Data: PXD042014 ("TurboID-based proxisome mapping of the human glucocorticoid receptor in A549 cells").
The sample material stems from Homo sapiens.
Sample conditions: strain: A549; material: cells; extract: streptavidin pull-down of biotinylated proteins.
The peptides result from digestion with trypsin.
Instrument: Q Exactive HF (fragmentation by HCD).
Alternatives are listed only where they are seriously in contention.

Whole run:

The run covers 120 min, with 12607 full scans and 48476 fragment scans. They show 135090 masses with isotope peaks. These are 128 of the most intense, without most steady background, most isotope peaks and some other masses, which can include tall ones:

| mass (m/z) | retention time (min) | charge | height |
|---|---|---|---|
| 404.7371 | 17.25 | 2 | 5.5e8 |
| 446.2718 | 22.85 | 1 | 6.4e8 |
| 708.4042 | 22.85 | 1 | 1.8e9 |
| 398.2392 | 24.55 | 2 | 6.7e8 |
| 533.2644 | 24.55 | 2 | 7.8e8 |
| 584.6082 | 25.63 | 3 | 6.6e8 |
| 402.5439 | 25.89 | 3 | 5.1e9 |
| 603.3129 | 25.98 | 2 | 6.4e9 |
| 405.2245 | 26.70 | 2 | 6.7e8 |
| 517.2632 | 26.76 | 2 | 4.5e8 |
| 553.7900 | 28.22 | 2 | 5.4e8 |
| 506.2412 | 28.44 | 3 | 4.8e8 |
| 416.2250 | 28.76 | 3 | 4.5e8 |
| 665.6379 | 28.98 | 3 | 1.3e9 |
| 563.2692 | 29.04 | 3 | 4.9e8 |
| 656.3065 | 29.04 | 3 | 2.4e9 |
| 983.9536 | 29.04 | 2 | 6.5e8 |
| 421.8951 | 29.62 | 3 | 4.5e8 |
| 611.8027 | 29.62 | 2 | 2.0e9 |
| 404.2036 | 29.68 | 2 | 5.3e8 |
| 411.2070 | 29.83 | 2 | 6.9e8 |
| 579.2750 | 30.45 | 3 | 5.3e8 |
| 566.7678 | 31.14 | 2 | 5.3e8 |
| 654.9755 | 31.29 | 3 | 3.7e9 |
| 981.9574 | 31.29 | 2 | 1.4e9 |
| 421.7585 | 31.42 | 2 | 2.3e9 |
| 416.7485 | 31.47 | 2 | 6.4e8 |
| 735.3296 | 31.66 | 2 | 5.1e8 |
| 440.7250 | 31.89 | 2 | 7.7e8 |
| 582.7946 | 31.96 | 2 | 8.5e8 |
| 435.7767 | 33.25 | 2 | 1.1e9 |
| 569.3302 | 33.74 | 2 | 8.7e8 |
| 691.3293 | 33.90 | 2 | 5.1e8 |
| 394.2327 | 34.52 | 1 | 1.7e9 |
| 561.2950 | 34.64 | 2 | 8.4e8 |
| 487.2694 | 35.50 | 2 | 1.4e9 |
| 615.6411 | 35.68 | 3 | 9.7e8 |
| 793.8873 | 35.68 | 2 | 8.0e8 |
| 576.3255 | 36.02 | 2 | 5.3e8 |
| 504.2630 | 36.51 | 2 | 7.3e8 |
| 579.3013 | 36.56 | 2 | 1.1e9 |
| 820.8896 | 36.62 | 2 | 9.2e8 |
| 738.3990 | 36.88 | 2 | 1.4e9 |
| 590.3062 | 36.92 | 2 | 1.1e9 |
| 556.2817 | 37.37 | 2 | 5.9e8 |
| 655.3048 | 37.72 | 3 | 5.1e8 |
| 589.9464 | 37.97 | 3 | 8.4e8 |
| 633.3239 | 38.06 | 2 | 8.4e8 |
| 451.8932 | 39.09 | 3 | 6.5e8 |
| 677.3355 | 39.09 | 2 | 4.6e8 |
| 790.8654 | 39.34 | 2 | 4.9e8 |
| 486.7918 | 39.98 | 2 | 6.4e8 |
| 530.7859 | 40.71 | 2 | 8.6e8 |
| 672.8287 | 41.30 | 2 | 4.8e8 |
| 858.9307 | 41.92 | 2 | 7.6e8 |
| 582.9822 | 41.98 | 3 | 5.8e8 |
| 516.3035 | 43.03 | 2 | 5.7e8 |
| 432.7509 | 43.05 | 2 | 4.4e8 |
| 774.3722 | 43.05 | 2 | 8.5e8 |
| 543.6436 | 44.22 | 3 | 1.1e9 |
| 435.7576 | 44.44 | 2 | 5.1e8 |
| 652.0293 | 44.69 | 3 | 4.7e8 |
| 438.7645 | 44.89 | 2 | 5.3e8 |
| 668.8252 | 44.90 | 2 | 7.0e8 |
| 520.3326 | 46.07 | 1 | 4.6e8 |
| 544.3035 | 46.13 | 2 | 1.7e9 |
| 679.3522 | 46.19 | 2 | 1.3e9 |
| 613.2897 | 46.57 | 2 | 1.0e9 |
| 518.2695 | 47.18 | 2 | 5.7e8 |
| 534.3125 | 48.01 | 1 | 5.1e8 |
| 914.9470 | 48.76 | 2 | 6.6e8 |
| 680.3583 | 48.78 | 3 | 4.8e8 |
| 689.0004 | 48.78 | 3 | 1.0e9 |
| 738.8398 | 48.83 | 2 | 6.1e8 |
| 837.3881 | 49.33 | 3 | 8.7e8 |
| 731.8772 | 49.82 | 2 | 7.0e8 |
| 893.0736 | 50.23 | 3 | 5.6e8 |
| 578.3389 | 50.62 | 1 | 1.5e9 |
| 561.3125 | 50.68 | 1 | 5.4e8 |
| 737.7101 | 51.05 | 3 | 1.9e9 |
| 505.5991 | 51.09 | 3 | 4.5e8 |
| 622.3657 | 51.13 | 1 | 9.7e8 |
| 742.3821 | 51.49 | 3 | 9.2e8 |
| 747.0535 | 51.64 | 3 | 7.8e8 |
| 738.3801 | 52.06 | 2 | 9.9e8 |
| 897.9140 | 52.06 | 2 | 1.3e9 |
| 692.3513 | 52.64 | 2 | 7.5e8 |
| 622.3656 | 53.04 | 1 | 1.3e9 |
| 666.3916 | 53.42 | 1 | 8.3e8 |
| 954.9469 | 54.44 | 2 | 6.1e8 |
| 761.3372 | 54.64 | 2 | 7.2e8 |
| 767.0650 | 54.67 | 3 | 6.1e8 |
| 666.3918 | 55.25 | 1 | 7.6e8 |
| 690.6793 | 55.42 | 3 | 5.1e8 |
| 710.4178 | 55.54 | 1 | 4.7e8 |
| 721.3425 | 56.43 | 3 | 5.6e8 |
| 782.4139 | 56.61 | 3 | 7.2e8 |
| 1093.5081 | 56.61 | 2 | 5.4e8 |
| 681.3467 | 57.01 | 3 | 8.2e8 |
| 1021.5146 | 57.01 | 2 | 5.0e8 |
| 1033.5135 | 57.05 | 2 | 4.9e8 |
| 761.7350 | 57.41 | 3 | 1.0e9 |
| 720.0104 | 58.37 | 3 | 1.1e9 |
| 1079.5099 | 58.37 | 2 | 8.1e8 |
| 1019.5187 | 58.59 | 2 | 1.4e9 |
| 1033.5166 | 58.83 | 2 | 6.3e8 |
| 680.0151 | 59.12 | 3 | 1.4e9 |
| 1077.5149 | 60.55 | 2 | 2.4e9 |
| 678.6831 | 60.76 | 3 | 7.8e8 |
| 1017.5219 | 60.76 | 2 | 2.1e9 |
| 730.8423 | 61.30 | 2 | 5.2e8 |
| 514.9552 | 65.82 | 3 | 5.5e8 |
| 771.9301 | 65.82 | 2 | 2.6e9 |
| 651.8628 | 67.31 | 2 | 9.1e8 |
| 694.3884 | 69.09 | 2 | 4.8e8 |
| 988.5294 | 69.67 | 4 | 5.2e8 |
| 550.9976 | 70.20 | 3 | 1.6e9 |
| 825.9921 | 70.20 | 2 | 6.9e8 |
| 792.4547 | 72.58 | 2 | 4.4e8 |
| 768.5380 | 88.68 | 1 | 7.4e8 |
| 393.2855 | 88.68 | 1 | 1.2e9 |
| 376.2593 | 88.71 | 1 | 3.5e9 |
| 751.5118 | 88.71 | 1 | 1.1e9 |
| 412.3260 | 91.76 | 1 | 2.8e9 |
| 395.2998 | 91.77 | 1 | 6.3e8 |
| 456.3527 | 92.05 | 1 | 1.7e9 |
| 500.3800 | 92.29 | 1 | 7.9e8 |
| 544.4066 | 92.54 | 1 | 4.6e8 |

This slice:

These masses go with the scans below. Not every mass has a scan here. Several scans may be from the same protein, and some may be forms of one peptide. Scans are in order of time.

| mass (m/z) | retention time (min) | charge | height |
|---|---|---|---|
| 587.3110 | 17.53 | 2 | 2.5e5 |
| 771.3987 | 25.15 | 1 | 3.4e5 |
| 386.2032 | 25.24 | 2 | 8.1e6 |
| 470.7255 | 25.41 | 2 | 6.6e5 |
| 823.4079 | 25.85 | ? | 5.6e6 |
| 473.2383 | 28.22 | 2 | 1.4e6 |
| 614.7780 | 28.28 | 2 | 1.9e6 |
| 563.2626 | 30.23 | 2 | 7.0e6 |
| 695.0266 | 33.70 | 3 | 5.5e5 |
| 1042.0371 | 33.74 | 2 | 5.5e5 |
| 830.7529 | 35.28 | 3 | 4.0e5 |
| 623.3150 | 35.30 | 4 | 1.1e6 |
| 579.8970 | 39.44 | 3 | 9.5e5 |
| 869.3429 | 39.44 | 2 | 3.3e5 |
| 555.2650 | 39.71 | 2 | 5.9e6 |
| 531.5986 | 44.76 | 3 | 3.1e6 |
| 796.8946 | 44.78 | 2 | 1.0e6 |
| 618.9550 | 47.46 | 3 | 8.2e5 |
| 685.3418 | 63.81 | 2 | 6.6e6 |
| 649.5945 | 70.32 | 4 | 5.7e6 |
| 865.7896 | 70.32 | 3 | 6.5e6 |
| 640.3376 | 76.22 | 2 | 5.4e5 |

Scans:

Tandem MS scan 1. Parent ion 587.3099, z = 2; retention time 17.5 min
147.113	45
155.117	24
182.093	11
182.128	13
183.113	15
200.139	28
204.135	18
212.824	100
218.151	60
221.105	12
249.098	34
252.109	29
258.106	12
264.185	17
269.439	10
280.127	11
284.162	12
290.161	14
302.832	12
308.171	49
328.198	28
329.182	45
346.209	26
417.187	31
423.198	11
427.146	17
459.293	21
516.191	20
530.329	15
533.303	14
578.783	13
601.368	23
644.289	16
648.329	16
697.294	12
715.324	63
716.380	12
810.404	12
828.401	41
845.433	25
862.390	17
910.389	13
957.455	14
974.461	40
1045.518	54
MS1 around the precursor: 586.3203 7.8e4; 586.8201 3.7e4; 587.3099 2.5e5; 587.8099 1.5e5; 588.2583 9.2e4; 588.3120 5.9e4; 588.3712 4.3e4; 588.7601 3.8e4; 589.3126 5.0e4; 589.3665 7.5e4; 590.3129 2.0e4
Call: KAEEDAALQAK [99%]
Source protein: Treacle protein (TCOF1, Q13428)
Assignments: y1 = 147.113, b2-H2O = 182.128, b2-NH3 = 183.113, b2 = 200.139, y2 = 218.151, int DAA = 258.106, y3-H2O = 328.198, b3 = 329.182, y3 = 346.209, y4 = 459.293, y5 = 530.329, y6 = 601.368, b6 = 644.289, b7 = 715.324, b8-H2O = 810.404, b8 = 828.401, y8 = 845.433, y9-NH3 = 957.455, y10 = 1045.518

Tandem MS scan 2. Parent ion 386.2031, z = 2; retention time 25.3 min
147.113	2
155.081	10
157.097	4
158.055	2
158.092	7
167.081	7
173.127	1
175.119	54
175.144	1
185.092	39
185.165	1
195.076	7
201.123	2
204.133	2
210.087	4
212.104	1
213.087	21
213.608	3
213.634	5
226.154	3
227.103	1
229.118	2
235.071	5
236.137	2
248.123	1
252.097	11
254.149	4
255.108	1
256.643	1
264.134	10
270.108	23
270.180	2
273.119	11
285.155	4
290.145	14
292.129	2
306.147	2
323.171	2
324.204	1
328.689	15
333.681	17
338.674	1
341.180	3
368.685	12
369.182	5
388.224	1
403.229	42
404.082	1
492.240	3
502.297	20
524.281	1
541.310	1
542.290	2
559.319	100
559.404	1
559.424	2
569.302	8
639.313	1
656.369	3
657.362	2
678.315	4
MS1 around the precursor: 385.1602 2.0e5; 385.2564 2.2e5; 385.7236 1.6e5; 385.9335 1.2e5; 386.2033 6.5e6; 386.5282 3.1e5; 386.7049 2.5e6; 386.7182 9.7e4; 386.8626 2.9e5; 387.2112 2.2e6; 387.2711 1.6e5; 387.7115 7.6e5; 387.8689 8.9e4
Call: DPGVLDR [99%]
Source protein: Protein S100-A11 (S100A11, P31949)
Assignments: int PG = 155.081, int GV = 157.097, y1-NH3 = 158.092, y1 = 175.119, a2 = 185.092, b2-H2O = 195.076, int LD-CO = 201.123, b2 = 213.087, int LD = 229.118, b3-H2O = 252.097, int PGV = 254.149, b3 = 270.108, int GVL = 270.180, y2-NH3 = 273.119, y2 = 290.145, y6²⁺ = 328.689, y3 = 403.229, y4 = 502.297, y5-H2O = 541.310, y5-NH3 = 542.290, y5 = 559.319, y6 = 656.369

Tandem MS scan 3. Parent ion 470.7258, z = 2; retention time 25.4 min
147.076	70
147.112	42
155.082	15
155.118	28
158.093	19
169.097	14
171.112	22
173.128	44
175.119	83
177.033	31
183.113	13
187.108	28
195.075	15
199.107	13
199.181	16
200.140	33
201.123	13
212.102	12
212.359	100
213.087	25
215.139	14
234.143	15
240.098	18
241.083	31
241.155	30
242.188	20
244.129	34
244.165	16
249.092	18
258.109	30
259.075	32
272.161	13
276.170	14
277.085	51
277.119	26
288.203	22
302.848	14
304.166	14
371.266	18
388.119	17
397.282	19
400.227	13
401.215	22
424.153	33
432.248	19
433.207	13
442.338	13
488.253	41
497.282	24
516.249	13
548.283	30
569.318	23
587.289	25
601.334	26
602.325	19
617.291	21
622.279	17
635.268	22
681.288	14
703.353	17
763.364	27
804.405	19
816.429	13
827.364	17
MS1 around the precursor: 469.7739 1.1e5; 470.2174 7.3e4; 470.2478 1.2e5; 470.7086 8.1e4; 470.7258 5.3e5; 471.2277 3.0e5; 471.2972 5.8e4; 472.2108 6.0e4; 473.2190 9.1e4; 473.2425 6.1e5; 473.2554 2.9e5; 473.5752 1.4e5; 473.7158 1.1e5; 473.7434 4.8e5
Call: unassigned

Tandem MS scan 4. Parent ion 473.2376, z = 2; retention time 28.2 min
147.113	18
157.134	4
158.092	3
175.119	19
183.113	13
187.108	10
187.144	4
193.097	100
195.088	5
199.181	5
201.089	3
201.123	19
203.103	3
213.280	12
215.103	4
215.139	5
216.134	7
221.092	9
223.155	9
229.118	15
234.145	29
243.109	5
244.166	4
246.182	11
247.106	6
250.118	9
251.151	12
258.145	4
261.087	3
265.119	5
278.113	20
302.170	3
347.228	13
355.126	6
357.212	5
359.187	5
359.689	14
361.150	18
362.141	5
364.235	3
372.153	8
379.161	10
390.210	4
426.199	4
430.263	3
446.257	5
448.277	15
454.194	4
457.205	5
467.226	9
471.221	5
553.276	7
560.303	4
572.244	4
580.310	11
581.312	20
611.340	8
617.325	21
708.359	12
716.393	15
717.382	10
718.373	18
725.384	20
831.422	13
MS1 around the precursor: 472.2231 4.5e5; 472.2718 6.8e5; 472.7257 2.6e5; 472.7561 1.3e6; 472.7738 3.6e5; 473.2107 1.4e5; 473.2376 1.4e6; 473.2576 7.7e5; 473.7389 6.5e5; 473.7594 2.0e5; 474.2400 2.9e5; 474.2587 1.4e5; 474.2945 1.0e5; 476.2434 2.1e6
Call: GYNYTLSK [99%]
Source protein: Protein S100-A11 (S100A11, P31949)
Assignments: y1 = 147.113, a2 = 193.097, y2-H2O = 216.134, b2 = 221.092, y2 = 234.145, int TLS = 302.170, y3 = 347.228, int NYT-H2O = 361.150, int NYT = 379.161, y4-H2O = 430.263, y4 = 448.277, y5 = 611.340, y6-NH3 = 708.359, y6 = 725.384

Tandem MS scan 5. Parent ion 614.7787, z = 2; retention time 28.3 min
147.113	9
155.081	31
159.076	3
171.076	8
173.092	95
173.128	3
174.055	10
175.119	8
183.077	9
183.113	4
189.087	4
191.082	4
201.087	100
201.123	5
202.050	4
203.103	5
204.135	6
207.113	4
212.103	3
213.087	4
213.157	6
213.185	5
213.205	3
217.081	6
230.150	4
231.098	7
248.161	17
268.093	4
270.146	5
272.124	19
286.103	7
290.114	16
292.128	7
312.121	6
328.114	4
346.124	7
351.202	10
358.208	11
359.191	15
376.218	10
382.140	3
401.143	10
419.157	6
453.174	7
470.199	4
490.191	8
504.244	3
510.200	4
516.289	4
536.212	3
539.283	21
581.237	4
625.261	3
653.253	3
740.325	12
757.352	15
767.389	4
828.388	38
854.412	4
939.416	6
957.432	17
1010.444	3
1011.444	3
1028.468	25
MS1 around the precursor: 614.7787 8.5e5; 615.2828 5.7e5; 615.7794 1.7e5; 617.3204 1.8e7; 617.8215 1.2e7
Call: AEAEAW[+31.9898]YQTK [90%]
Source protein: Keratin, type II cytoskeletal 7 (KRT7, P08729) (or a close relative)
Assignments: y1 = 147.113, a2 = 173.092, b2-H2O = 183.077, b2 = 201.087, y2-H2O = 230.150, y2 = 248.161, b3 = 272.124, int AW[+31.9898] = 290.114, int YQ = 292.128, y3-H2O = 358.208, y3-NH3 = 359.191, y3 = 376.218, int W[+31.9898]Y = 382.140, int EAW[+31.9898]-H2O = 401.143, int EAW[+31.9898] = 419.157, int AW[+31.9898]Y = 453.174, int AEAW[+31.9898] = 490.191, int W[+31.9898]YQ = 510.200, y4 = 539.283, int AW[+31.9898]YQ = 581.237, y5-NH3 = 740.325, y5 = 757.352, y6 = 828.388, y7-H2O = 939.416, y7 = 957.432, y8-NH3 = 1011.444, y8 = 1028.468

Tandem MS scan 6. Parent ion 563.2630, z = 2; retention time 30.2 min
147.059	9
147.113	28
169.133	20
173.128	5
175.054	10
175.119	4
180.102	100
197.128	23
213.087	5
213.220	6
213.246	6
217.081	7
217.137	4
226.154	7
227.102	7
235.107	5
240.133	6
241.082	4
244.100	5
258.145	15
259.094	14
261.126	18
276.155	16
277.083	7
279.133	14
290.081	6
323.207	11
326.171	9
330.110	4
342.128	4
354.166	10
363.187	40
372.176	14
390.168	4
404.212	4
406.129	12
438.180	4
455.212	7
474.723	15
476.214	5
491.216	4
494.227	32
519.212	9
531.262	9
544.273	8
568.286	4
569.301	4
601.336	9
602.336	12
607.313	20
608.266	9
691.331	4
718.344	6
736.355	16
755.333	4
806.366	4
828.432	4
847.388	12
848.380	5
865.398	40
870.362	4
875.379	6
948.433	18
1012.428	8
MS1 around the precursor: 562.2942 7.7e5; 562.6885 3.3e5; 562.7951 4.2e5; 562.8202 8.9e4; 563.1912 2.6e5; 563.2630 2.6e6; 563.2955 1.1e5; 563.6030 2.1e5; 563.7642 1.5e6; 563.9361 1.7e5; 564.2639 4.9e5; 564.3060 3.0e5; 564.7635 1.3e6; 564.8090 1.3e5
Call: LM[+15.9949]EEIMSEK [99%]
Source protein: Probable ATP-dependent RNA helicase DDX5 (DDX5, P17844)
Assignments: y1 = 147.113, b2-CH4SO = 197.128, y2-H2O = 258.145, b2 = 261.126, y2 = 276.155, b3-CH4SO = 326.171, int EEI-H2O = 354.166, y3 = 363.187, int EEI = 372.176, b3 = 390.168, int M[+15.9949]EE = 406.129, b4-CH4SO = 455.212, y4-H2O = 476.214, a4 = 491.216, y4 = 494.227, b4 = 519.212, precursor-CH4SO²⁺ = 531.262, y5 = 607.313, y6-H2O = 718.344, y6 = 736.355, y7-H2O = 847.388, y7 = 865.398, y8-CH4SO = 948.433, y8 = 1012.428

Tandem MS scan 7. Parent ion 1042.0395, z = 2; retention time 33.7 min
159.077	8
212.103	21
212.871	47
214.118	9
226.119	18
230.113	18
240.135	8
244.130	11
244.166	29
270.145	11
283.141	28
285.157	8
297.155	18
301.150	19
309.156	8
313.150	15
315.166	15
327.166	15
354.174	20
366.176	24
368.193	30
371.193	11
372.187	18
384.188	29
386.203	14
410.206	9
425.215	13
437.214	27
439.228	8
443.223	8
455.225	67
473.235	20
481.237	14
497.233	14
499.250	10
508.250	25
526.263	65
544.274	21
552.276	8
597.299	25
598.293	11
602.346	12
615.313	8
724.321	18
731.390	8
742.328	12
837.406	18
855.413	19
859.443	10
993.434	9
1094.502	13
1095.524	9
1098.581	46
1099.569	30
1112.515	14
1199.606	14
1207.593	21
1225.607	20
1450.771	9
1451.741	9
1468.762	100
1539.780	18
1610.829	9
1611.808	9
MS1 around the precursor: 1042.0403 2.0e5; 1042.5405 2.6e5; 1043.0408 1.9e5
Call: AASAATAAPTATPAAQESGTIPK [99%]
Source protein: Alkyldihydroxyacetonephosphate synthase, peroxisomal (AGPS, O00116)
Assignments: int AS = 159.077, b3-H2O = 212.103, int AAT-H2O = 226.119, b3 = 230.113, int AAP = 240.135, int AAT = 244.130, y2 = 244.166, int APT = 270.145, b4-H2O = 283.141, b4 = 301.150, int AATA = 315.166, b5-H2O = 354.174, int PAAQ = 368.193, int PTAT = 371.193, b5 = 372.187, b6-H2O = 455.225, b6 = 473.235, int PAAQE = 497.233, b7-H2O = 526.263, b7 = 544.274, b8-H2O = 597.299, y6 = 602.346, b8 = 615.313, y7 = 731.390, y8 = 859.443, y11 = 1098.581, y12 = 1199.606, y15-H2O = 1450.771, y15-NH3 = 1451.741, y15 = 1468.762, y16 = 1539.780, y17 = 1610.829

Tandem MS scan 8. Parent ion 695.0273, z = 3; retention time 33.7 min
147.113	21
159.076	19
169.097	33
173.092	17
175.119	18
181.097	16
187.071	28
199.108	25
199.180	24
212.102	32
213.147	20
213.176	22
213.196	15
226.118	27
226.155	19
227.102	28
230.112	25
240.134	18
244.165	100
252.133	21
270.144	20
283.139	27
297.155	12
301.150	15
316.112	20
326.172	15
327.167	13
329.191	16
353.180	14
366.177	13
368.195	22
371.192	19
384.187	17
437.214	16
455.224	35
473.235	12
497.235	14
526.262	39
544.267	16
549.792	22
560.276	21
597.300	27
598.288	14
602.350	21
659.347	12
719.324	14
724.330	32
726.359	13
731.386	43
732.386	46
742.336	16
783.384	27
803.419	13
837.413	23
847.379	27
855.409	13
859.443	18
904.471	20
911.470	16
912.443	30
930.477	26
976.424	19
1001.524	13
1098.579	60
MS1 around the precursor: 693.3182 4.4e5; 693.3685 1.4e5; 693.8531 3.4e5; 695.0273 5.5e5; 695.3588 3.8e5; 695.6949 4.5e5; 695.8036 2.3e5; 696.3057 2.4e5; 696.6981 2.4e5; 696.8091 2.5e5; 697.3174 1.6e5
The same neutral mass as scan 7, at another charge and at about the same time. Recurring here: scan 7's b4, b6, b7, y2, y6, y7, y8 and y11.
Call: AASAATAAPTATPAAQESGTIPK [99%]
Source protein: Alkyldihydroxyacetonephosphate synthase, peroxisomal (AGPS, O00116)
Assignments: y1 = 147.113, b3-H2O = 212.102, y2-H2O = 226.155, b3 = 230.112, int AAP = 240.134, y2 = 244.165, int APT-H2O = 252.133, int APT = 270.144, b4-H2O = 283.139, b4 = 301.150, int PAAQ = 368.195, int PTAT = 371.192, b6-H2O = 455.224, b6 = 473.235, int PAAQE = 497.235, b7-H2O = 526.262, b7 = 544.267, y11²⁺ = 549.792, b8-H2O = 597.300, y6 = 602.350, y7 = 731.386, y8 = 859.443, y10 = 1001.524, y11 = 1098.579

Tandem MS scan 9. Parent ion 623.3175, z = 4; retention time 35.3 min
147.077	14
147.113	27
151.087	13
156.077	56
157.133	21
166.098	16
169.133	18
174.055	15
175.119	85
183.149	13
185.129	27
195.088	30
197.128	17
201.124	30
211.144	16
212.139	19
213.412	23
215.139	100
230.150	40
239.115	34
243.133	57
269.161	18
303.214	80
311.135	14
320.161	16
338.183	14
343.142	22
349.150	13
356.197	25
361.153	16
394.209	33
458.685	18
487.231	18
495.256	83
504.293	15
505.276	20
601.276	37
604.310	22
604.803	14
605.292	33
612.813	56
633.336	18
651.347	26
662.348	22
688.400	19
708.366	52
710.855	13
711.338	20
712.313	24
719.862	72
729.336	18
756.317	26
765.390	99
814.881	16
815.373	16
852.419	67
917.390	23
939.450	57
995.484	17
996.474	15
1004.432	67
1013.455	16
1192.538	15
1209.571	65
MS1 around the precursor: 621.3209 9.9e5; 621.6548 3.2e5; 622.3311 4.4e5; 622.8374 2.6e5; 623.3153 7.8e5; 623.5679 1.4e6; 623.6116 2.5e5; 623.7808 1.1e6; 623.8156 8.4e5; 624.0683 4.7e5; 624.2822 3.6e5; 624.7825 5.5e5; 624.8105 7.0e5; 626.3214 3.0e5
Call: KTPVKEPNSENVDISSGGGVTGW[+3.9949]K [90%]
Source protein: Ras-related protein Rab-10 (RAB10, P61026)
Assignments: y1 = 147.113, b2-H2O = 212.139, b2 = 230.150, y2-NH3 = 320.161, int TGW[+3.9949] = 349.150, y3 = 394.209, y4 = 495.256, b11²⁺ = 612.813, y6-H2O = 633.336, y6 = 651.347, b12²⁺ = 662.348, y7 = 708.366, b13-H2O²⁺ = 710.855, b13²⁺ = 719.862, y8 = 765.390, y9 = 852.419, y10 = 939.450

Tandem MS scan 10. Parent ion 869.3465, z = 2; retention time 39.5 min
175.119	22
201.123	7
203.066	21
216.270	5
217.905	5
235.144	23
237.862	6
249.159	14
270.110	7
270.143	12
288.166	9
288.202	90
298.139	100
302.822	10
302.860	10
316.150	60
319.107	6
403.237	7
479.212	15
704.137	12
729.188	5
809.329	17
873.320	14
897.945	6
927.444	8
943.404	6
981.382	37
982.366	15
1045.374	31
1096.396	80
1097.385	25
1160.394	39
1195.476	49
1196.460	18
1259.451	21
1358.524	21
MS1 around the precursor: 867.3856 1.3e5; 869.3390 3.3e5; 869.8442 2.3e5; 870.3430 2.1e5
Call: DSLYVDGDC[+119.0041]TM[+15.9949]DIR [85%]
Source protein: Profilin-2 (PFN2, P35080)
Assignments: y1 = 175.119, int SL = 201.123, b2 = 203.066, y2 = 288.202, b3-H2O = 298.139, b3 = 316.150, b4 = 479.212, y6-CH4SO = 809.329, y6 = 873.320, y8 = 1045.374, y9-CH4SO = 1096.396, y9 = 1160.394, y10-CH4SO = 1195.476, y10 = 1259.451, y11-CH4SO = 1358.524

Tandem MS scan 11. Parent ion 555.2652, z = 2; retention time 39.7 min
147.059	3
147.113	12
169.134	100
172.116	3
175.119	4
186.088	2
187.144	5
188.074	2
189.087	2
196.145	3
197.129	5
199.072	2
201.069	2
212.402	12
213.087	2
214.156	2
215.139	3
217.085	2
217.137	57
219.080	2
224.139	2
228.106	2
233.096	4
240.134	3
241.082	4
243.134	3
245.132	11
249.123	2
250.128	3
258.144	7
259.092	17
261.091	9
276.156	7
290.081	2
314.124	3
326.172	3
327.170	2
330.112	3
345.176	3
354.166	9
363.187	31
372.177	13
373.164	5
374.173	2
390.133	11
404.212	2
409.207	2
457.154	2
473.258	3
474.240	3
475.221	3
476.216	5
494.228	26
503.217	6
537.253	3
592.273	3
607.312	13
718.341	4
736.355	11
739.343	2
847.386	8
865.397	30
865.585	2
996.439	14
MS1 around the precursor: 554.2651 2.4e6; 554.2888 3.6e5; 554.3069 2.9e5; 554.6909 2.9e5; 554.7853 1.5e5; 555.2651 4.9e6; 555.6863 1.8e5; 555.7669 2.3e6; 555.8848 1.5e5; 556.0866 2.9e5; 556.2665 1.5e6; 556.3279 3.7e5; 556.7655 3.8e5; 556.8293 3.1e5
Against scan 6, the neutral mass is about 16.00 Da lighter. Recurring here: that scan's y1, y2, y3, y4, y5, y6 and y7. Moved by the same mass: scan 6's b2 to 245.132, b3 to 374.173, b4 to 503.217, y8 to 996.439.
Call: LMEEIMSEK [99%]
Source protein: Probable ATP-dependent RNA helicase DDX5 (DDX5, P17844)
Assignments: y1 = 147.113, int MS-H2O = 201.069, int EI-CO = 215.139, a2 = 217.137, int MS = 219.080, int ME-CO = 233.096, int EE-H2O = 241.082, int EI = 243.134, b2 = 245.132, y2-H2O = 258.144, int EE = 259.092, int ME = 261.091, y2 = 276.156, y3-H2O = 345.176, int EEI-H2O = 354.166, y3 = 363.187, int EEI = 372.177, b3 = 374.173, int MEE = 390.133, a4 = 475.221, y4-H2O = 476.216, y4 = 494.228, b4 = 503.217, y5 = 607.312, y6-H2O = 718.341, y6 = 736.355, y7-H2O = 847.386, y7 = 865.397, y8 = 996.439

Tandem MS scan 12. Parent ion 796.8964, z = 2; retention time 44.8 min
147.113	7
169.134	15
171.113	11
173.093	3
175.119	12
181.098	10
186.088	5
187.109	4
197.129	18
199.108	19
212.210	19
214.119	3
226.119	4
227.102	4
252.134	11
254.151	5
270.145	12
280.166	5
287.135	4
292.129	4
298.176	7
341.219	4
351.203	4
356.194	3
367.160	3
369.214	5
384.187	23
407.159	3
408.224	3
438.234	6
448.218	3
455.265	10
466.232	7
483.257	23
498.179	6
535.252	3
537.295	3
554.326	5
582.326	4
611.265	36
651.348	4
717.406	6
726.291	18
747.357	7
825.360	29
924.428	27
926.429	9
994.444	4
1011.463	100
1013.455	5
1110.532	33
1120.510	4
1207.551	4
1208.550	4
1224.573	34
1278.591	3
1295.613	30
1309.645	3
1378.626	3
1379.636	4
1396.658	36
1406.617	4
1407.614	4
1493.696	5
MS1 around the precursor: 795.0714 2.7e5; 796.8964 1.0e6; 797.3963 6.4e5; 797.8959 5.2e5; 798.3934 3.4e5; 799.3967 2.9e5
Call: VPTANVSVVDLTC[+119.0041]R [90%]
Source protein: Glyceraldehyde-3-phosphate dehydrogenase (GAPDH, P04406)
Assignments: a2 = 169.134, int PT-CO = 171.113, int TA = 173.093, y1 = 175.119, int PT-H2O = 181.098, int AN = 186.088, int VS = 187.109, b2 = 197.129, int PT = 199.108, int NV = 214.119, int PTA-H2O = 252.134, int PTA = 270.145, b3-H2O = 280.166, int TAN = 287.135, b3 = 298.176, a4 = 341.219, b4-H2O = 351.203, b4 = 369.214, int PTAN = 384.187, a5 = 455.265, b5-NH3 = 466.232, b5 = 483.257, y3 = 498.179, b6 = 582.326, y4 = 611.265, b7-H2O = 651.348, y5 = 726.291, y13²⁺ = 747.357, y6 = 825.360, y7 = 924.428, y8-NH3 = 994.444, y8 = 1011.463, y9 = 1110.532, y10-NH3 = 1207.551, y10-NH3+i = 1208.550, y10 = 1224.573, y11-NH3 = 1278.591, y11 = 1295.613, y12-NH3 = 1379.636, y12 = 1396.658, y13 = 1493.696

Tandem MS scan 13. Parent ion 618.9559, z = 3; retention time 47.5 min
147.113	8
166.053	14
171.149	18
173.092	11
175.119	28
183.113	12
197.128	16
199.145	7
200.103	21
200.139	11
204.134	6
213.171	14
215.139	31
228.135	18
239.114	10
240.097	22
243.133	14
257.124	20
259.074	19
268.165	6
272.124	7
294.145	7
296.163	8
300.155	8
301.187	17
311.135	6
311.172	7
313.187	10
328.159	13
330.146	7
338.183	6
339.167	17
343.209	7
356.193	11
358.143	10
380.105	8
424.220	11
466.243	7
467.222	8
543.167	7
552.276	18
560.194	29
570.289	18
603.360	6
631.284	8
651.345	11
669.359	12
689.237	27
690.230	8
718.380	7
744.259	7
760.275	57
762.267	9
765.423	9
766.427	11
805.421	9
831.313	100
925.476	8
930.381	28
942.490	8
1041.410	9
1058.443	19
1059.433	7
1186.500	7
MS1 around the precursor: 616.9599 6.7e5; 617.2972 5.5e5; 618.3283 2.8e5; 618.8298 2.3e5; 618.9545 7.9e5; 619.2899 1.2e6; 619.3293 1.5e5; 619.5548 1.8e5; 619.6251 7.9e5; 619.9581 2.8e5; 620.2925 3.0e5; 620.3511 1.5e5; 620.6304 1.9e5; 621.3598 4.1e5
Call: ELAQQVQQVAAEYC[+119.0041]R [90%]
Source protein: Probable ATP-dependent RNA helicase DDX5 (DDX5, P17844)
Assignments: y1 = 175.119, int AQ = 200.103, int QV-CO = 200.139, a2 = 215.139, int QV = 228.135, b2 = 243.133, int QQ = 257.124, int AAE = 272.124, b3-H2O = 296.163, int LAQ = 313.187, int AQQ = 328.159, int QQV = 356.193, y2-NH3 = 380.105, b4-H2O = 424.220, y3-NH3 = 543.167, b5-H2O = 552.276, y3 = 560.194, b5 = 570.289, b6-H2O = 651.345, b6 = 669.359, y4 = 689.237, y5 = 760.275, y6 = 831.313, b8 = 925.476, y7 = 930.381, y8-NH3 = 1041.410, y8 = 1058.443, y9 = 1186.500

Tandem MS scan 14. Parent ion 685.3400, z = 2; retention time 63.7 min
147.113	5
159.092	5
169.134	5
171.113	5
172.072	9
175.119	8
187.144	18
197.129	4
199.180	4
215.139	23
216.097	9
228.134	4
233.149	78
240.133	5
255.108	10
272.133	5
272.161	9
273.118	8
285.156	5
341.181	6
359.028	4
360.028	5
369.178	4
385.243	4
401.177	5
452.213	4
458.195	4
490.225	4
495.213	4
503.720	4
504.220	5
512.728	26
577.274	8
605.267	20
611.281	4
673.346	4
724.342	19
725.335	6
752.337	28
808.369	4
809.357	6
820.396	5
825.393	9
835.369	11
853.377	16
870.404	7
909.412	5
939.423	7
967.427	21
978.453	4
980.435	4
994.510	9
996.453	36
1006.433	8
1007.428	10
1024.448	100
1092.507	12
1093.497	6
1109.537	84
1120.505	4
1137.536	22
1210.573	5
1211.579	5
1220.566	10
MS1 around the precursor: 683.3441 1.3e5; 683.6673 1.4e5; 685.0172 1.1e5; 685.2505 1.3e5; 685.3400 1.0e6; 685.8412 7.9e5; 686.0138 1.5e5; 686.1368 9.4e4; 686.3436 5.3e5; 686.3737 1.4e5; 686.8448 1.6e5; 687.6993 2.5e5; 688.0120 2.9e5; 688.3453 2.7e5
Call: DREGFFTNGLTL [99%]
Source protein: Profilin-2 (PFN2, P35080)
Assignments: int GL = 171.113, int NG = 172.072, y2-H2O = 215.139, int TN = 216.097, y2 = 233.149, b2-NH3 = 255.108, b2 = 272.133, int GLT = 272.161, int TNG = 273.118, int NGL = 285.156, y4-H2O = 385.243, b3 = 401.177, b4 = 458.195, b9-H2O²⁺ = 503.720, b9-NH3²⁺ = 504.220, b9²⁺ = 512.728, a5 = 577.274, b5 = 605.267, b11-NH3²⁺ = 611.281, a6 = 724.342, b6 = 752.337, a7 = 825.393, b7-H2O = 835.369, b7 = 853.377, b8 = 967.427, a9 = 996.453, b9-H2O = 1006.433, b9-NH3 = 1007.428, b9 = 1024.448, a10 = 1109.537, b10-NH3 = 1120.505, b10 = 1137.536, b11-H2O = 1220.566

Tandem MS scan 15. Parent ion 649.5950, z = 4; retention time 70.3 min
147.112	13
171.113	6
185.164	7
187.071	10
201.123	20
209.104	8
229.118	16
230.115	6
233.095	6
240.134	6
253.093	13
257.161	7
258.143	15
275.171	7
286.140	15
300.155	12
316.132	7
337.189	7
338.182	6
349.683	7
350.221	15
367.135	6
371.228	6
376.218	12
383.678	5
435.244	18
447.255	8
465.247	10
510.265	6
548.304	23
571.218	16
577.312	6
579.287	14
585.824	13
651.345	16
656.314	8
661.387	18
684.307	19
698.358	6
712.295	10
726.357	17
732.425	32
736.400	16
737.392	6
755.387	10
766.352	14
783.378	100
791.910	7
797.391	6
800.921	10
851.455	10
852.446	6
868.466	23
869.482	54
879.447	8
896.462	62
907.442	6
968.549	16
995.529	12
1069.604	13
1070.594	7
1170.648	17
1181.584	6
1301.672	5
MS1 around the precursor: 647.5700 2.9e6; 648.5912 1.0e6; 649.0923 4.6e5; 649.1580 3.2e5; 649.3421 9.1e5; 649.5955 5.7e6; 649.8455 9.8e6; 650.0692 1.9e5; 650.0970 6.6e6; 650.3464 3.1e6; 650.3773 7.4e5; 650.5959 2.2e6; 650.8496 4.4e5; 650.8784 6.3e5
Call: VIHDNFGIVEGLMTTVHAITATQK [99%]
Source protein: Glyceraldehyde-3-phosphate dehydrogenase (GAPDH, P04406)
Assignments: y1 = 147.112, int GI = 171.113, a2 = 185.164, int EG = 187.071, int TV = 201.123, int HA = 209.104, int VE = 229.118, int TQ = 230.115, int MT = 233.095, int HD = 253.093, y2-H2O = 257.161, y2-NH3 = 258.143, y2 = 275.171, int VEG = 286.140, int EGL = 300.155, int TVH = 338.182, b3 = 350.221, int HDN = 367.135, y3 = 376.218, b7-NH3²⁺ = 383.678, y8²⁺ = 435.244, y4 = 447.255, b4 = 465.247, y5 = 548.304, y11-NH3²⁺ = 577.312, b5 = 579.287, y11²⁺ = 585.824, y12²⁺ = 651.345, y6 = 661.387, a6 = 698.358, b6 = 726.357, y7 = 732.425, y14²⁺ = 736.400, a7 = 755.387, b7-NH3 = 766.352, b7 = 783.378, y15-H2O²⁺ = 791.910, y15²⁺ = 800.921, a8 = 868.466, y8 = 869.482, b8 = 896.462, y9 = 968.549, b9 = 995.529, y10 = 1069.604, y11 = 1170.648, b11 = 1181.584

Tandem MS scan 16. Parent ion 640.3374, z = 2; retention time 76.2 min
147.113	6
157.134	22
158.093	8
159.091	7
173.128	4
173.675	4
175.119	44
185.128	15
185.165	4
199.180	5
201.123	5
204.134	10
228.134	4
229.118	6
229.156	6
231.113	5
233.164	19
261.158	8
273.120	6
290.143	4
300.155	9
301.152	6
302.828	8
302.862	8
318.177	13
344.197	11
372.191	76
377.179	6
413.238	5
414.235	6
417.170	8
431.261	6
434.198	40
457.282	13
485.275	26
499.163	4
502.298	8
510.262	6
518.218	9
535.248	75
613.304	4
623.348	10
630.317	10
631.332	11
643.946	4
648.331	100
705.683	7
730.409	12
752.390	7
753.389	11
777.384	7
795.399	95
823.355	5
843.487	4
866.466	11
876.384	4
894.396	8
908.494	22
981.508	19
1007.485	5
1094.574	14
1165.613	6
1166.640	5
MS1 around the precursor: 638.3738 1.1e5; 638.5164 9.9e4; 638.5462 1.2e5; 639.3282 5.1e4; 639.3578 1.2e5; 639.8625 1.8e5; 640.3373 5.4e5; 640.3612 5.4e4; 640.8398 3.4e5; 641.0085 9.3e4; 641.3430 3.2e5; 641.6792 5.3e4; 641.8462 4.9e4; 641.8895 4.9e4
Call: [-17.0265]-QFLLFLTGSDR [99%]
Source protein: Probable E3 ubiquitin-protein ligase HERC4 (HERC4, Q5GLZ8)
Assignments: y1-NH3 = 158.093, y1 = 175.119, a2 = 231.113, int FL-CO = 233.164, int FL = 261.158, y2-NH3 = 273.120, y2 = 290.143, a3 = 344.197, b3 = 372.191, y3 = 377.179, y4-NH3 = 417.170, y4 = 434.198, a4 = 457.282, b4 = 485.275, y5-NH3 = 518.218, y5 = 535.248, y6-H2O = 630.317, precursor-H2O²⁺ = 631.332, y6 = 648.331, y7-H2O = 777.384, y7 = 795.399
Another precursor seems to contribute: GPGTSFEFALAIVEALNGK, 3+, precursor 641.01. Ions: y1 = 147.113, y2 = 204.134, y3 = 318.177, y4 = 431.261, y5 = 502.298, y7 = 730.409, y8 = 843.487, b9 = 894.396, b10 = 1007.485

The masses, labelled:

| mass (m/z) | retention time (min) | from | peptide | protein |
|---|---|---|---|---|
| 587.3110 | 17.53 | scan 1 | KAEEDAALQAK | TCOF1 |
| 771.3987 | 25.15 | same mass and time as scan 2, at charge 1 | DPGVLDR | S100A11 |
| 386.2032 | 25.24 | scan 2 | DPGVLDR | S100A11 |
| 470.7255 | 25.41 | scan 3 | no label | - |
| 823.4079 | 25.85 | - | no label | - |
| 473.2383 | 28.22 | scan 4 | GYNYTLSK | S100A11 |
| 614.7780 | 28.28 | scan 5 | AEAEAW[+31.9898]YQTK | KRT7 (or a close relative) |
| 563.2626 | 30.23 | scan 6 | LM[+15.9949]EEIMSEK | DDX5 |
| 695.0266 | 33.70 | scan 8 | AASAATAAPTATPAAQESGTIPK | AGPS |
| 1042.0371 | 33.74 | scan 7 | AASAATAAPTATPAAQESGTIPK | AGPS |
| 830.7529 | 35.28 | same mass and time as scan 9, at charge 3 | KTPVKEPNSENVDISSGGGVTGW[+3.9949]K | RAB10 |
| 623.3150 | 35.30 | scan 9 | KTPVKEPNSENVDISSGGGVTGW[+3.9949]K | RAB10 |
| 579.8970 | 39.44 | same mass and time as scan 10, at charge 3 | DSLYVDGDC[+119.0041]TM[+15.9949]DIR | PFN2 |
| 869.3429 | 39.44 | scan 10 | DSLYVDGDC[+119.0041]TM[+15.9949]DIR | PFN2 |
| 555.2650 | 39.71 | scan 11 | LMEEIMSEK | DDX5 |
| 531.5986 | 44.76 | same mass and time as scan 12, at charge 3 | VPTANVSVVDLTC[+119.0041]R | GAPDH |
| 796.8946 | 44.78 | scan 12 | VPTANVSVVDLTC[+119.0041]R | GAPDH |
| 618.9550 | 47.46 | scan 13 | ELAQQVQQVAAEYC[+119.0041]R | DDX5 |
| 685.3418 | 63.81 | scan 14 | DREGFFTNGLTL | PFN2 |
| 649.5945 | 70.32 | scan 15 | VIHDNFGIVEGLMTTVHAITATQK | GAPDH |
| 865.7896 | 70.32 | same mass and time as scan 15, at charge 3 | VIHDNFGIVEGLMTTVHAITATQK | GAPDH |
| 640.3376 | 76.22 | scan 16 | [-17.0265]-QFLLFLTGSDR | HERC4 |

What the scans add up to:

- Scans 2 and 4: 2 peptides of Protein S100-A11 (S100A11, P31949). These scans cover residues 29-36 and 56-62 of its 105 residues.
- Scans 6, 11 and 13: 2 peptides of Probable ATP-dependent RNA helicase DDX5 (DDX5, P17844). These scans cover residues 178-192 and 332-340 of its 614 residues.
- Scans 10 and 14: 2 peptides of Profilin-2 (PFN2, P35080). These scans cover residues 55-66 and 76-89 of its 140 residues.
- Scans 12 and 15: 2 peptides of Glyceraldehyde-3-phosphate dehydrogenase (GAPDH, P04406). These scans cover residues 163-186 and 235-248 of its 335 residues.